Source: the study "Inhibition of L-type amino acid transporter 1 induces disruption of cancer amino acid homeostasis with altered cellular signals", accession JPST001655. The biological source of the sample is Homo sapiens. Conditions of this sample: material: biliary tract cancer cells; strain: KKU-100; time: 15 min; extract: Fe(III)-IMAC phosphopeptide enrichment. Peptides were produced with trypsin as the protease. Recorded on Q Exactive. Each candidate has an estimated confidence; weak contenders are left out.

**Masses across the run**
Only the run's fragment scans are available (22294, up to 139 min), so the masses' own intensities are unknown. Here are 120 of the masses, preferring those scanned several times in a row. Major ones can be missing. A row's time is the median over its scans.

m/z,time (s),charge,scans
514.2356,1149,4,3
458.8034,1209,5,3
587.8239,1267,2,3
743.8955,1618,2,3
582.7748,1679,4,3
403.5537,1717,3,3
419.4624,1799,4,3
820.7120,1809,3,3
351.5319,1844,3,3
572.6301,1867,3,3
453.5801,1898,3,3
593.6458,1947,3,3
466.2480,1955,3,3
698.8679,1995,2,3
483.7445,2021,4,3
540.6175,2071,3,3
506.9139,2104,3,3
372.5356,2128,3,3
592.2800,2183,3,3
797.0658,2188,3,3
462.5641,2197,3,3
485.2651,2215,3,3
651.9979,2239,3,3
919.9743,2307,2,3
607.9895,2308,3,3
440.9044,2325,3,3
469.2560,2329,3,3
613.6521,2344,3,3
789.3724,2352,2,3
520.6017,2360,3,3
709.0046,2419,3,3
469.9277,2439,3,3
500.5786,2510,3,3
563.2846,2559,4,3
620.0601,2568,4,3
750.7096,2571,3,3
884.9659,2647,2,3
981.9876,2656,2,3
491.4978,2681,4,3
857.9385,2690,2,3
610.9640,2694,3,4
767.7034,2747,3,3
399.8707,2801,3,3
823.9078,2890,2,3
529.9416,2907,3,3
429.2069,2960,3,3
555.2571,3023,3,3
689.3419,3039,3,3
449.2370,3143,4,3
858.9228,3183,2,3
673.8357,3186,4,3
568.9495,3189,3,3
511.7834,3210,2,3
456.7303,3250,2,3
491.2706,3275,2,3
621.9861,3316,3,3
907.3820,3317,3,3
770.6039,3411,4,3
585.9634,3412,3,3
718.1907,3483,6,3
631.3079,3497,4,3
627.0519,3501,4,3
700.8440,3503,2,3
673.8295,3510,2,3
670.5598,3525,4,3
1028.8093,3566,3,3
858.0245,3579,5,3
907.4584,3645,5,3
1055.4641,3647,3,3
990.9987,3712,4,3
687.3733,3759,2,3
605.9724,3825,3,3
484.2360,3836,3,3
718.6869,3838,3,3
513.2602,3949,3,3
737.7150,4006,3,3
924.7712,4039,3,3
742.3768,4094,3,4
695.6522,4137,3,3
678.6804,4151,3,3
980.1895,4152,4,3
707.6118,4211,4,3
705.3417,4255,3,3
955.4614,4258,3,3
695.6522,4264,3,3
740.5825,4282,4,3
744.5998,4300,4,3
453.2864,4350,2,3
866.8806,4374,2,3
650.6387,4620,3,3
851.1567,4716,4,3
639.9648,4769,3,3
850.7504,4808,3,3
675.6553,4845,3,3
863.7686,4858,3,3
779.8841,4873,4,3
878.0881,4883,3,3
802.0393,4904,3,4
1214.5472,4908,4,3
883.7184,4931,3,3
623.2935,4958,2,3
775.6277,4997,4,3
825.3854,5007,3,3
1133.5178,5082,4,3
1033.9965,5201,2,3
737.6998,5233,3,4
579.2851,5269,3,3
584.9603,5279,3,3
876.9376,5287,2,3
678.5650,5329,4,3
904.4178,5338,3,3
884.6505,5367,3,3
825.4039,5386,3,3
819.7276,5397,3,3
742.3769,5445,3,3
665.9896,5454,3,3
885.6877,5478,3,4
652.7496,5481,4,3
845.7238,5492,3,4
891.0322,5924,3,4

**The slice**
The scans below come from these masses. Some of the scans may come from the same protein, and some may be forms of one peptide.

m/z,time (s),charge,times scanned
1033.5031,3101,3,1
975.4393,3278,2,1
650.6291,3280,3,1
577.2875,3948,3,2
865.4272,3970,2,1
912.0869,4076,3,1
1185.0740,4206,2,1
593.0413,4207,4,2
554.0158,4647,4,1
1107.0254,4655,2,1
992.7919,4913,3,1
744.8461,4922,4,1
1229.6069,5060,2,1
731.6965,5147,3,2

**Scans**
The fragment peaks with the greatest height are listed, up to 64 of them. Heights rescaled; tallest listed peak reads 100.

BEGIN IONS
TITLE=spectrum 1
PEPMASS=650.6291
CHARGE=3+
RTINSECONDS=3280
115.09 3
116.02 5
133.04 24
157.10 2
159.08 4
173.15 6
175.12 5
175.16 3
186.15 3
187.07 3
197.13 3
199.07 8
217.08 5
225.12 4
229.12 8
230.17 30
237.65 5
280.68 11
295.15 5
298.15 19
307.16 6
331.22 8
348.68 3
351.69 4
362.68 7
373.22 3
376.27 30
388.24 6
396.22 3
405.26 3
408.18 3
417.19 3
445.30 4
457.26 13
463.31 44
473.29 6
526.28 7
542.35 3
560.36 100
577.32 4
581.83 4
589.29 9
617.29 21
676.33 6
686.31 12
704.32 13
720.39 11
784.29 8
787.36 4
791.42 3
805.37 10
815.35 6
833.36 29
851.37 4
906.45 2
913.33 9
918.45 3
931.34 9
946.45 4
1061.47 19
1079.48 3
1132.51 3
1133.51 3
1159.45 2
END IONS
Proposed peptides: {"[TMT6plex]-TGS[Phospho]C[Carbamidomethyl]SELDAC[Carbamidomethyl]PSK[TMT6plex]": "98%"}
Peak assignments:
ion	m/z
imm C(cam)	133.04
int(DA-CO)	159.08
int(DA)	187.07
int(SE-H2O)	199.07
int(SE)	217.08
int(LD)	229.12
tag ion	230.17
y3++	280.68
b1	331.22
y4-H2O++	351.69
y1	376.27
b2	388.24
y5++	396.22
y2-H2O	445.30
b3-H3PO4	457.26
y2	463.31
y3-H2O	542.35
y3	560.36
b4-H3PO4	617.29
b5-H3PO4	704.32
y4	720.39
b5-H2O	784.29
y5	791.42
b6-H3PO4	833.36
y6	906.45
b6-H2O	913.33
b6	931.34
b7-H3PO4	946.45
b8-H3PO4	1061.47
b9-H3PO4	1132.51
b9-H3PO4 13C	1133.51
b8	1159.45

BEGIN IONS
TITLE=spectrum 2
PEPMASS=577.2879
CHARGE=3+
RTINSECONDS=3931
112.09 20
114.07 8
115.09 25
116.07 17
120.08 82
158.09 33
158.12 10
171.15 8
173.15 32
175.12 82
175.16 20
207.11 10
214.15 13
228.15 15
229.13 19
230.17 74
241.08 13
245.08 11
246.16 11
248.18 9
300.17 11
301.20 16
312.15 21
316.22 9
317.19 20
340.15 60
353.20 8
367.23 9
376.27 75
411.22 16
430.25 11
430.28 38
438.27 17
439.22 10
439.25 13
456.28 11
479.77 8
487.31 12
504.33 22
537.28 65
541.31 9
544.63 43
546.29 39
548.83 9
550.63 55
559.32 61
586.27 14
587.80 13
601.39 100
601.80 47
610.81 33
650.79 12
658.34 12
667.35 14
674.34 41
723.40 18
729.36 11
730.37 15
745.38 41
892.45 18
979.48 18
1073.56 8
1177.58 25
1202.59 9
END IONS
Proposed peptides: {"[TMT6plex]-S[Phospho]RPTSFADELAAR": "99%"}
Peak assignments:
ion	m/z
imm R-NH3	112.09
imm F	120.08
y1-NH3	158.09
y1	175.12
b2-H3PO4++	228.15
y2-NH3	229.13
tag ion	230.17
int(DE)	245.08
y2	246.16
y3-NH3	300.17
y3	317.19
y4	430.28
b7-H3PO4++	479.77
b8-H3PO4++	537.28
y5-H2O	541.31
parent-H3PO4+++	544.63
y5	559.32
b8++	586.27
b9-H3PO4++	601.80
b9++	650.79
b10-H3PO4++	658.34
y12++	667.35
y6	674.34
y7	745.38
y8	892.45
y9	979.48
b8-H3PO4	1073.56
y11	1177.58
b9-H3PO4	1202.59

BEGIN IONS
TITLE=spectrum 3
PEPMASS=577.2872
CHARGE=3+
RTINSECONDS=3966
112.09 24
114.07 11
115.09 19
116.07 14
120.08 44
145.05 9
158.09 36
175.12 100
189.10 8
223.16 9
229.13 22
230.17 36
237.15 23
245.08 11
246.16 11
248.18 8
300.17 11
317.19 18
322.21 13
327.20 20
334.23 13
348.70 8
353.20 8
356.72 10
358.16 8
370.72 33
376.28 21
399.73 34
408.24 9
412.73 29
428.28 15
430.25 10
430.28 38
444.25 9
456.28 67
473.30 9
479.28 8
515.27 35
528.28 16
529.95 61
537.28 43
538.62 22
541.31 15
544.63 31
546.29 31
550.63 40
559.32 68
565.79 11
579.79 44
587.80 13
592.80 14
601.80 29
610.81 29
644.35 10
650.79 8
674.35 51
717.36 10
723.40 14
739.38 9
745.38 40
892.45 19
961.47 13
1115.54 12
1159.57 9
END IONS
Same precursor as scan 2. A modification may sit on another residue here, which would move the fragments between the two sites. The peaks in common include that scan's y1, y2, y3, y4, y5, y6, y7 and y8.
Proposed peptides: {"[TMT6plex]-SRPT[Phospho]SFADELAAR": "55%", "[TMT6plex]-SRPTS[Phospho]FADELAAR": "45%"}
Same sequence; the site is what is uncertain.
Peak assignments, taking the likeliest candidate:
ion	m/z
imm R-NH3	112.09
imm F	120.08
y1-NH3	158.09
y1	175.12
y2-NH3	229.13
tag ion	230.17
b2++	237.15
int(DE)	245.08
y2	246.16
y3-NH3	300.17
y3	317.19
b4-H3PO4++	327.20
int(DEL)	358.16
b5-H3PO4++	370.72
y4	430.28
b6-H3PO4++	444.25
b2-NH3	456.28
b2	473.30
b8-H3PO4++	537.28
y5-H2O	541.31
parent-H3PO4+++	544.63
y5	559.32
b9-H3PO4++	601.80
b9++	650.79
y6	674.35
y7	745.38
y8	892.45
y9-H2O	961.47
y11-H3PO4	1159.57

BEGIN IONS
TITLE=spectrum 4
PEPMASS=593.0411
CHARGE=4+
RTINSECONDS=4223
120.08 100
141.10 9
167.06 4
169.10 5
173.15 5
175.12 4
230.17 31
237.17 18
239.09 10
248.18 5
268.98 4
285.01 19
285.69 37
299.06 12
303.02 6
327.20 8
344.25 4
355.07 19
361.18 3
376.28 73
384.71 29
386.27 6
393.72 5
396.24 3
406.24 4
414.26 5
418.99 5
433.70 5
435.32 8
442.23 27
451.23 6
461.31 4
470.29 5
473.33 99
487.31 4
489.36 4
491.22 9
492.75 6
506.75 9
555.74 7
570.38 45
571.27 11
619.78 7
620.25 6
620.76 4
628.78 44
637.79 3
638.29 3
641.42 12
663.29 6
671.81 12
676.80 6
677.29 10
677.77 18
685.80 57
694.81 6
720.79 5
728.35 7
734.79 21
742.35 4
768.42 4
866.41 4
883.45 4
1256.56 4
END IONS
Proposed peptides: {"[TMT6plex]-RTPS[Phospho]DDEEDNLFAPPK[TMT6plex]": "95%"}
Peak assignments:
ion	m/z
imm F	120.08
int(AP-CO)	141.10
int(AP)	169.10
tag ion	230.17
y2++	237.17
y3++	285.69
b4-H3PO4++	327.20
y1	376.28
b5-H3PO4++	384.71
b1	386.27
b5++	433.70
b6-H3PO4++	442.23
b2-NH3	470.29
y2	473.33
b2	487.31
b6++	491.22
b7-H3PO4++	506.75
b7++	555.74
y3	570.38
b8-H3PO4++	571.27
b8++	620.25
b9-H3PO4++	628.78
y4	641.42
b9++	677.77
b10-H3PO4++	685.80
b10++	734.79
b11-H3PO4++	742.35
b5-H3PO4	768.42
b6-H3PO4	883.45
b9-H3PO4	1256.56

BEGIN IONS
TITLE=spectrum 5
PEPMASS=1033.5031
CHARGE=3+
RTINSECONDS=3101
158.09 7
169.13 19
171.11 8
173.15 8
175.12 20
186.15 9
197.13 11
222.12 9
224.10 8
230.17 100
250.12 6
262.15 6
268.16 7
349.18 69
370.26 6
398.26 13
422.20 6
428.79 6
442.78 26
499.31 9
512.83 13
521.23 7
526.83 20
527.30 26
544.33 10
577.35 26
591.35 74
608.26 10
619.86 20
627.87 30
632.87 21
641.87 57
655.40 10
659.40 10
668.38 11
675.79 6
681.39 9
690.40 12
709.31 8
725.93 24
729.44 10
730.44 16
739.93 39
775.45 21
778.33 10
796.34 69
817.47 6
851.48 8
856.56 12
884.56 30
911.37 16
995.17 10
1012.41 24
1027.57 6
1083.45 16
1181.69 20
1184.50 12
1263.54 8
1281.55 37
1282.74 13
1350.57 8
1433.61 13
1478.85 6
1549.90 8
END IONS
Proposed peptides: {"[TMT6plex]-PAEK[TMT6plex]PAETPVATS[Phospho]PTATDSTSGDSSR": "98%"}
Peak assignments:
ion	m/z
y1-NH3	158.09
int(PV-CO)	169.13
int(VA)	171.11
y1	175.12
int(PV)	197.13
tag ion	230.17
y2	262.15
int(PVA)	268.16
y3	349.18
a2	370.26
b2	398.26
b4++	442.78
a3	499.31
y5	521.23
b6++	526.83
b3	527.30
b7++	591.35
y6	608.26
b8-H2O++	632.87
b8++	641.87
int(AEK[TMT6plex]P)	655.40
y14-H3PO4++	675.79
b9-H2O++	681.39
b9++	690.40
y7	709.31
b10++	739.93
b11++	775.45
y8-H2O	778.33
y8	796.34
a4	856.56
b4	884.56
y9	911.37
y10	1012.41
y11	1083.45
b7	1181.69
y12	1184.50
y13-H2O	1263.54
y13	1281.55
b8	1282.74
y14-H3PO4	1350.57
b10	1478.85
b11	1549.90

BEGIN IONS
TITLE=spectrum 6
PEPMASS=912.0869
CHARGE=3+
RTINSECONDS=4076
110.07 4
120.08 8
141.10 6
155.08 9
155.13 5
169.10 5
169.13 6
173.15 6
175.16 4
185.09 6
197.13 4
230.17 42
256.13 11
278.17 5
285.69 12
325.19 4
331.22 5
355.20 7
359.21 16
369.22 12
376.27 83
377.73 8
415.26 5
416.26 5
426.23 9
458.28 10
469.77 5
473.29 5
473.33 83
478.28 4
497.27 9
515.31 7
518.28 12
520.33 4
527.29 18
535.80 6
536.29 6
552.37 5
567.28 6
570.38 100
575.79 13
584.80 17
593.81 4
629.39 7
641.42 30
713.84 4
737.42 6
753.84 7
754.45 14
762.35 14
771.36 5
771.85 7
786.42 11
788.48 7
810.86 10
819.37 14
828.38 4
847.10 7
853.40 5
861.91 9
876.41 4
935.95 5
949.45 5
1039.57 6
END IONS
Against scan 4, this peptide measures about 365.10 Da heavier. Recurring here: that scan's y1, y2, y3, y3++ and y4.
Proposed peptides: {"[TMT6plex]-ERRT[Phospho]PS[Phospho]DDEEDNLFAPPK[TMT6plex]": "99%"}
Peak assignments:
ion	m/z
imm F	120.08
int(AP-CO)	141.10
int(AP)	169.10
tag ion	230.17
y3++	285.69
a1	331.22
b1	359.21
y1	376.27
b4-H3PO4++	377.73
y2	473.33
b2	515.31
y3-H2O	552.37
y3	570.38
y4	641.42
b4-H3PO4	754.45
y5	788.48

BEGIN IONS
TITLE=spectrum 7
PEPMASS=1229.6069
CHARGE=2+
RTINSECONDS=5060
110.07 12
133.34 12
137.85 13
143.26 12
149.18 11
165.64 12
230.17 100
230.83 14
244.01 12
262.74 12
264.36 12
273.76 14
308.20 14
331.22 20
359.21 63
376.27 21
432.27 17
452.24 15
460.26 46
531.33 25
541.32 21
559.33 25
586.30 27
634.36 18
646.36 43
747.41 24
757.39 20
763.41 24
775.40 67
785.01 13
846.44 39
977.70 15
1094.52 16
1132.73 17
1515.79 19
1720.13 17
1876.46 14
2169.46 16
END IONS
Proposed peptides: {"[TMT6plex]-ETVSEAPPLLFS[Phospho]DEEEK[TMT6plex]": "99%"}
Peak assignments:
ion	m/z
tag ion	230.17
int(PPL)	308.20
a1	331.22
b1	359.21
y1	376.27
a2	432.27
b2	460.26
a3	531.33
b3-H2O	541.32
b3	559.33
y3	634.36
b4	646.36
a5	747.41
b5-H2O	757.39
y4	763.41
b5	775.40
b6	846.44
y7-H3PO4	1094.52

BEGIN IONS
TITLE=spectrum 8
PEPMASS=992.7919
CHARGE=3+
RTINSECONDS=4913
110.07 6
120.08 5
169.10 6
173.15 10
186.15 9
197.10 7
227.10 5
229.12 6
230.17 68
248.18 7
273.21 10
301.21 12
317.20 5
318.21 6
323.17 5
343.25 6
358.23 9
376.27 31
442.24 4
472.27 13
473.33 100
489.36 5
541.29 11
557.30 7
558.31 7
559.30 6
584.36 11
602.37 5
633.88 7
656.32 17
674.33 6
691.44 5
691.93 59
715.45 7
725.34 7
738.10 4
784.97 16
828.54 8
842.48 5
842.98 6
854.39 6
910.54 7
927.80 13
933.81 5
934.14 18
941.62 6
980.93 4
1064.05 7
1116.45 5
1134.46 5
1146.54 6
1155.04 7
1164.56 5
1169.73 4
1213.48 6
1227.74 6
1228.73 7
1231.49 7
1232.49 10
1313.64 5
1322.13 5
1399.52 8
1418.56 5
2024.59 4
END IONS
Proposed peptides: {"[TMT6plex]-AGNS[Phospho]DS[Phospho]EEDDANGRVELILEPK[TMT6plex]": "99%"}
Peak assignments:
ion	m/z
int(EP)	227.10
int(VE)	229.12
tag ion	230.17
a1	273.21
b1	301.21
b2	358.23
y1	376.27
int(GRVE)	442.24
b3	472.27
y2	473.33
b4-H3PO4	541.29
y3-H2O	584.36
y3	602.37
b5-H3PO4	656.32
y10++	691.93
y4	715.45
y5	828.54
y6	941.62
y8	1169.73

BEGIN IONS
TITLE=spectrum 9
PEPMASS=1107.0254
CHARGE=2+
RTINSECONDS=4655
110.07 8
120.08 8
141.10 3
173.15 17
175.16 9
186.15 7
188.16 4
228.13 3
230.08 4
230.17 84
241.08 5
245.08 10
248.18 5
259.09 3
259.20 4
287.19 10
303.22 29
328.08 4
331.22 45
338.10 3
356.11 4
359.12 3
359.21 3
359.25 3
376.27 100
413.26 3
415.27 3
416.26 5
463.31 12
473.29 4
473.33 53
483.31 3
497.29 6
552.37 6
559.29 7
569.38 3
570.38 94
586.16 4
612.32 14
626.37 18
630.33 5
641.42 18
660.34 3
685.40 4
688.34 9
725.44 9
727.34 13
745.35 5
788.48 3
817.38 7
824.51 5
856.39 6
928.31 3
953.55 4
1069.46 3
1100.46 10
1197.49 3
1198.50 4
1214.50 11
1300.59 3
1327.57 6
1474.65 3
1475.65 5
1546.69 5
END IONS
Compared with scan 4, the neutral mass is about 156.10 Da lighter. The peaks in common include scan 4's y1, y2, y3 and y4. Moved by the same mass: scan 4's b2 to 331.22 (b1 here).
Proposed peptides: {"[TMT6plex]-TPS[Phospho]DDEEDNLFAPPK[TMT6plex]": "99%"}
Peak assignments:
ion	m/z
imm F	120.08
int(NL)	228.13
int(DN)	230.08
tag ion	230.17
int(EE-H2O)	241.08
int(DE)	245.08
int(EE)	259.09
a1	303.22
b1	331.22
int(EDN)	359.12
y1-NH3	359.25
y1	376.27
y2	473.33
b3-H3PO4	497.29
y3-H2O	552.37
y3	570.38
b4-H3PO4	612.32
y4	641.42
b5-H3PO4	727.34
y5	788.48
b6-H3PO4	856.39
b8-H3PO4	1100.46
b9-H3PO4	1214.50
b10-H3PO4	1327.57
b11-H3PO4	1474.65
b11-H3PO4 13C	1475.65

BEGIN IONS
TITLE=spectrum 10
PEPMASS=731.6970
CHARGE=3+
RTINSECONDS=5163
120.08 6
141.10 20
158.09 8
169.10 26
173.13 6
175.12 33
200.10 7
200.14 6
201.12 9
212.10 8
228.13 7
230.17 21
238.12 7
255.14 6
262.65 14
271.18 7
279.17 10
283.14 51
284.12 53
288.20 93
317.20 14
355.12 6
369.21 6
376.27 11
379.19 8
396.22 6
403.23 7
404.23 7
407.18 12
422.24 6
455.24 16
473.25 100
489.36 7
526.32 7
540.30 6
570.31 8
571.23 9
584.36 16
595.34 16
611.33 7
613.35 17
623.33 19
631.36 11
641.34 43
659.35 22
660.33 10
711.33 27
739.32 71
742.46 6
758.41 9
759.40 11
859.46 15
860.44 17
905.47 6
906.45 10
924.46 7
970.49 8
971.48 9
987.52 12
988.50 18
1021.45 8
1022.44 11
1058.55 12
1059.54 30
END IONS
Proposed peptides: not identified

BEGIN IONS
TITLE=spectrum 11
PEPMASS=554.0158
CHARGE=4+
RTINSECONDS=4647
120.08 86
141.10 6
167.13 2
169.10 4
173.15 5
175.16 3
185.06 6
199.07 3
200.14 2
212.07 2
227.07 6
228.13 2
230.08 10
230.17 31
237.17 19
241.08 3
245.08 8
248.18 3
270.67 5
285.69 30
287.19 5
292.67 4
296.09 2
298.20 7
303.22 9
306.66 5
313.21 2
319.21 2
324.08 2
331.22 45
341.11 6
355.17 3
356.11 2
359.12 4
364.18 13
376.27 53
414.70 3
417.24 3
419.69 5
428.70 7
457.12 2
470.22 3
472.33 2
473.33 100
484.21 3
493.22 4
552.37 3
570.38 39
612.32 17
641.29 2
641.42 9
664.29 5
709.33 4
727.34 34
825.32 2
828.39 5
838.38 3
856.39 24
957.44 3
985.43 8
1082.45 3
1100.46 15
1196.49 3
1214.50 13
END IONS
Same neutral mass as scan 9, at another charge and at about the same time. Recurring here: scan 9's b1, y1, y2, y3 and y4.
Proposed peptides: {"[TMT6plex]-TPS[Phospho]DDEEDNLFAPPK[TMT6plex]": "90%", "[TMT6plex]-T[Phospho]PSDDEEDNLFAPPK[TMT6plex]": "5%"}
Same sequence; the site is what is uncertain.
Peak assignments, taking the likeliest candidate:
ion	m/z
imm F	120.08
int(AP-CO)	141.10
int(AP)	169.10
int(NL-CO)	200.14
int(DE-H2O)	227.07
int(NL)	228.13
int(DN)	230.08
tag ion	230.17
y2++	237.17
int(DE)	245.08
y3++	285.69
a1	303.22
b1	331.22
int(EDN-H2O)	341.11
int(EDN)	359.12
y1	376.27
y2	473.33
y3-H2O	552.37
y3	570.38
b4-H3PO4	612.32
y4	641.42
b5-H3PO4	727.34
b5	825.32
b6-H3PO4	856.39
b7-H3PO4	985.43
b8-H3PO4	1100.46
b9-H3PO4	1214.50

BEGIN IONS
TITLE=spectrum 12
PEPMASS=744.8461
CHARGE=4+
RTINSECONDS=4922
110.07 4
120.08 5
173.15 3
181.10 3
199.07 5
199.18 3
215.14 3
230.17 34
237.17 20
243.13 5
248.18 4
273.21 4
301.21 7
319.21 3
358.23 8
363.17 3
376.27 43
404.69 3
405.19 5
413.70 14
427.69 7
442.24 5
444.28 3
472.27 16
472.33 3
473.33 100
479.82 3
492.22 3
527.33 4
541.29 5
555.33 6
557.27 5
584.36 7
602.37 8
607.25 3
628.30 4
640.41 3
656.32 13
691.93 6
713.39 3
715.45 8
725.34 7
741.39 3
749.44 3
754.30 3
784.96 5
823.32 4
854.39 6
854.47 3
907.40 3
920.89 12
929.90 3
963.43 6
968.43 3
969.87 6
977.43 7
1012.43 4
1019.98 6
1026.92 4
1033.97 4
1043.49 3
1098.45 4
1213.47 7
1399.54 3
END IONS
The same neutral mass as scan 8, at another charge and at about the same time. Recurring here: that scan's b1, b2, b3, y1, y2, y3, y4 and y10++.
Proposed peptides: {"[TMT6plex]-AGNS[Phospho]DS[Phospho]EEDDANGRVELILEPK[TMT6plex]": "99%"}
Peak assignments:
ion	m/z
int(EL-CO)	215.14
tag ion	230.17
y2++	237.17
int(EL)	243.13
a1	273.21
b1	301.21
b2	358.23
y1	376.27
int(GRVE)	442.24
a3	444.28
b3	472.27
y2	473.33
b4-H3PO4	541.29
y3-H2O	584.36
y3	602.37
b5-H3PO4	656.32
y10++	691.93
y4	715.45
b5	754.30
b6-H3PO4	823.32

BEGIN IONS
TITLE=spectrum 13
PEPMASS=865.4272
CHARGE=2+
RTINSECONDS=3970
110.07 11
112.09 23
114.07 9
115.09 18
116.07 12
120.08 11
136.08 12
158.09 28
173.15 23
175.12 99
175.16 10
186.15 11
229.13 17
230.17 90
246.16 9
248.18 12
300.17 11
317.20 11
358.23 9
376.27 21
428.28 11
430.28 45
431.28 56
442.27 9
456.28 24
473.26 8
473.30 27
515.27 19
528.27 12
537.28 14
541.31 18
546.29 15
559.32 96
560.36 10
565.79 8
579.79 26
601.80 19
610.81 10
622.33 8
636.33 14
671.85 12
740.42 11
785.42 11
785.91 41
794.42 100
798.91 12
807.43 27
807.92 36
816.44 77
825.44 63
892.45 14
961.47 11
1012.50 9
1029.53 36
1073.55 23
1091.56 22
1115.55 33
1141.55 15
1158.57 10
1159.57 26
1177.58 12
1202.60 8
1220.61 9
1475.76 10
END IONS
Same neutral mass as scan 2, in a different charge state. A modification may sit on another residue here, which would move the fragments between the two sites. Recurring here: scan 2's y1, y2, y4, y5 and y8.
Proposed peptides: {"[TMT6plex]-SRPTS[Phospho]FADELAAR": "95%", "[TMT6plex]-SRPT[Phospho]SFADELAAR": "5%"}
Same sequence; the site is what is uncertain.
Peak assignments, taking the likeliest candidate:
ion	m/z
imm R-NH3	112.09
imm F	120.08
y1-NH3	158.09
y1	175.12
y2-NH3	229.13
tag ion	230.17
y2	246.16
y3-NH3	300.17
b1	317.20
y4	430.28
b2-NH3	456.28
b2	473.30
b8-H3PO4++	537.28
y5-H2O	541.31
y5	559.32
b9-H3PO4++	601.80
b5-H3PO4	740.42
parent-H3PO4++	816.44
y8	892.45
y9-H3PO4	961.47
b8-H3PO4	1073.55
y11-H3PO4	1159.57
b9-H3PO4	1202.60

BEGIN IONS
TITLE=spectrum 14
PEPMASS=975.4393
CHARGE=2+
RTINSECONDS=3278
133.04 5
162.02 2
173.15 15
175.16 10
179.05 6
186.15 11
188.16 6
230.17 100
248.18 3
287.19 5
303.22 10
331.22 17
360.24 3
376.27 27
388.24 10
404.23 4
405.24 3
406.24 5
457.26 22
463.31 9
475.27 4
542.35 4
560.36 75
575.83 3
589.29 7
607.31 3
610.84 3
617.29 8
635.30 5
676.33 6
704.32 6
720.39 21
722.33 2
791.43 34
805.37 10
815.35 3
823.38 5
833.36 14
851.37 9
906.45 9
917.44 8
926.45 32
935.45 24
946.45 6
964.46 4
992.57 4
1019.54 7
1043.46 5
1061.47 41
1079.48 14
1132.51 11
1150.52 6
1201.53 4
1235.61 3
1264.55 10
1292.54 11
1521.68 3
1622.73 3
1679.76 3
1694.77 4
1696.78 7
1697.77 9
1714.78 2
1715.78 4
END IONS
The same neutral mass as scan 1, at another charge and at about the same time. A modification may sit on another residue here, which would move the fragments between the two sites. The peaks in common include that scan's b1, b2, y1, y2, y3, y4, y5 and y6.
Proposed peptides: {"[TMT6plex]-TGSC[Carbamidomethyl]S[Phospho]ELDAC[Carbamidomethyl]PSK[TMT6plex]": "95%", "[TMT6plex]-TGS[Phospho]C[Carbamidomethyl]SELDAC[Carbamidomethyl]PSK[TMT6plex]": "5%"}
Same sequence; the site is what is uncertain.
Peak assignments, taking the likeliest candidate:
ion	m/z
imm C(cam)	133.04
tag ion	230.17
a1	303.22
b1	331.22
a2	360.24
y1	376.27
b2	388.24
b3-H2O	457.26
y2	463.31
b3	475.27
y3-H2O	542.35
y3	560.36
a4	607.31
b4-H2O	617.29
b4	635.30
b5-H3PO4	704.32
y4	720.39
y5	791.43
b6-H3PO4	833.36
y6	906.45
parent-H3PO4++	926.45
b7-H3PO4	946.45
y7	1019.54
b8-H3PO4	1061.47
b9-H3PO4	1132.51
b10-H3PO4	1292.54
y12-H3PO4	1521.68

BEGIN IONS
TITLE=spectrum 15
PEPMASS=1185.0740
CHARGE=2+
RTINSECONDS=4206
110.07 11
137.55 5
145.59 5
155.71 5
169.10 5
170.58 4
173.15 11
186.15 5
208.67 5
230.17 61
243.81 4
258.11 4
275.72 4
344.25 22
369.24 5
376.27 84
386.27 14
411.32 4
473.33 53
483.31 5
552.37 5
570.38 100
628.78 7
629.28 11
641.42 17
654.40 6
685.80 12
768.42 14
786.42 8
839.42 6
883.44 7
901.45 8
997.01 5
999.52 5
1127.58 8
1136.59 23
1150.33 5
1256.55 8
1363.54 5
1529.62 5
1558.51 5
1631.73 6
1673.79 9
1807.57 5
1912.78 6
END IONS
Same neutral mass as scan 4, at another charge and at about the same time. A modification may sit on another residue here, which would move the fragments between the two sites. The peaks in common include scan 4's b1, y1, y2, y3 and y4.
Proposed peptides: {"[TMT6plex]-RT[Phospho]PSDDEEDNLFAPPK[TMT6plex]": "60%", "[TMT6plex]-RTPS[Phospho]DDEEDNLFAPPK[TMT6plex]": "40%"}
Same sequence; the site is what is uncertain.
Peak assignments, taking the likeliest candidate:
ion	m/z
int(AP)	169.10
tag ion	230.17
y1	376.27
b1	386.27
y2	473.33
y3-H2O	552.37
y3	570.38
b9-H3PO4++	628.78
b9-H3PO4++ 13C	629.28
y4	641.42
b10-H3PO4++	685.80
b5-H3PO4	768.42
b6-H3PO4	883.44
b9-H3PO4	1256.55

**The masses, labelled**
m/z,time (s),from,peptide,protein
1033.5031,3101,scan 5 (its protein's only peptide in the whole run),[TMT6plex]-PAEK[TMT6plex]PAETPVATS[Phospho]PTATDSTSGDSSR,RAD23B (rests on one peptide)
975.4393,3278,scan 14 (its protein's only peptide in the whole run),[TMT6plex]-TGSC[Carbamidomethyl]S[Phospho]ELDAC[Carbamidomethyl]PSK[TMT6plex] (site uncertain),KIF13A (rests on one peptide)
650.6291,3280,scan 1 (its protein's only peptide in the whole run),[TMT6plex]-TGS[Phospho]C[Carbamidomethyl]SELDAC[Carbamidomethyl]PSK[TMT6plex],KIF13A (rests on one peptide)
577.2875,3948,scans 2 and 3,[TMT6plex]-S[Phospho]RPTSFADELAAR,WASHC2A (or a close relative)
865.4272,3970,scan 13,[TMT6plex]-SRPTS[Phospho]FADELAAR (site uncertain),WASHC2A (or a close relative)
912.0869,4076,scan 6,[TMT6plex]-ERRT[Phospho]PS[Phospho]DDEEDNLFAPPK[TMT6plex],WASHC2A (or a close relative)
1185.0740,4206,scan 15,[TMT6plex]-RT[Phospho]PSDDEEDNLFAPPK[TMT6plex] (site uncertain),WASHC2A (or a close relative)
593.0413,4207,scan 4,[TMT6plex]-RTPS[Phospho]DDEEDNLFAPPK[TMT6plex],WASHC2A (or a close relative)
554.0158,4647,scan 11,[TMT6plex]-TPS[Phospho]DDEEDNLFAPPK[TMT6plex] (site uncertain),WASHC2A (or a close relative)
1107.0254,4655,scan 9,[TMT6plex]-TPS[Phospho]DDEEDNLFAPPK[TMT6plex],WASHC2A (or a close relative)
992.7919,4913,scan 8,[TMT6plex]-AGNS[Phospho]DS[Phospho]EEDDANGRVELILEPK[TMT6plex],WASHC2A (or a close relative)
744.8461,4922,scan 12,[TMT6plex]-AGNS[Phospho]DS[Phospho]EEDDANGRVELILEPK[TMT6plex],WASHC2A (or a close relative)
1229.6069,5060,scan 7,[TMT6plex]-ETVSEAPPLLFS[Phospho]DEEEK[TMT6plex],WASHC2A (or a close relative)
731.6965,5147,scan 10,no label,-

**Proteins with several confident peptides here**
- Scans 2, 3, 4, 6, 7, 8, 9, 11, 12, 13 and 15: 6 peptides of WASH complex subunit 2A (WASHC2A, Q641Q2). These scans cover residues 155-176, 284-296, 328-345 and 717-733 of its 1341 residues. Each could also come from a close relative.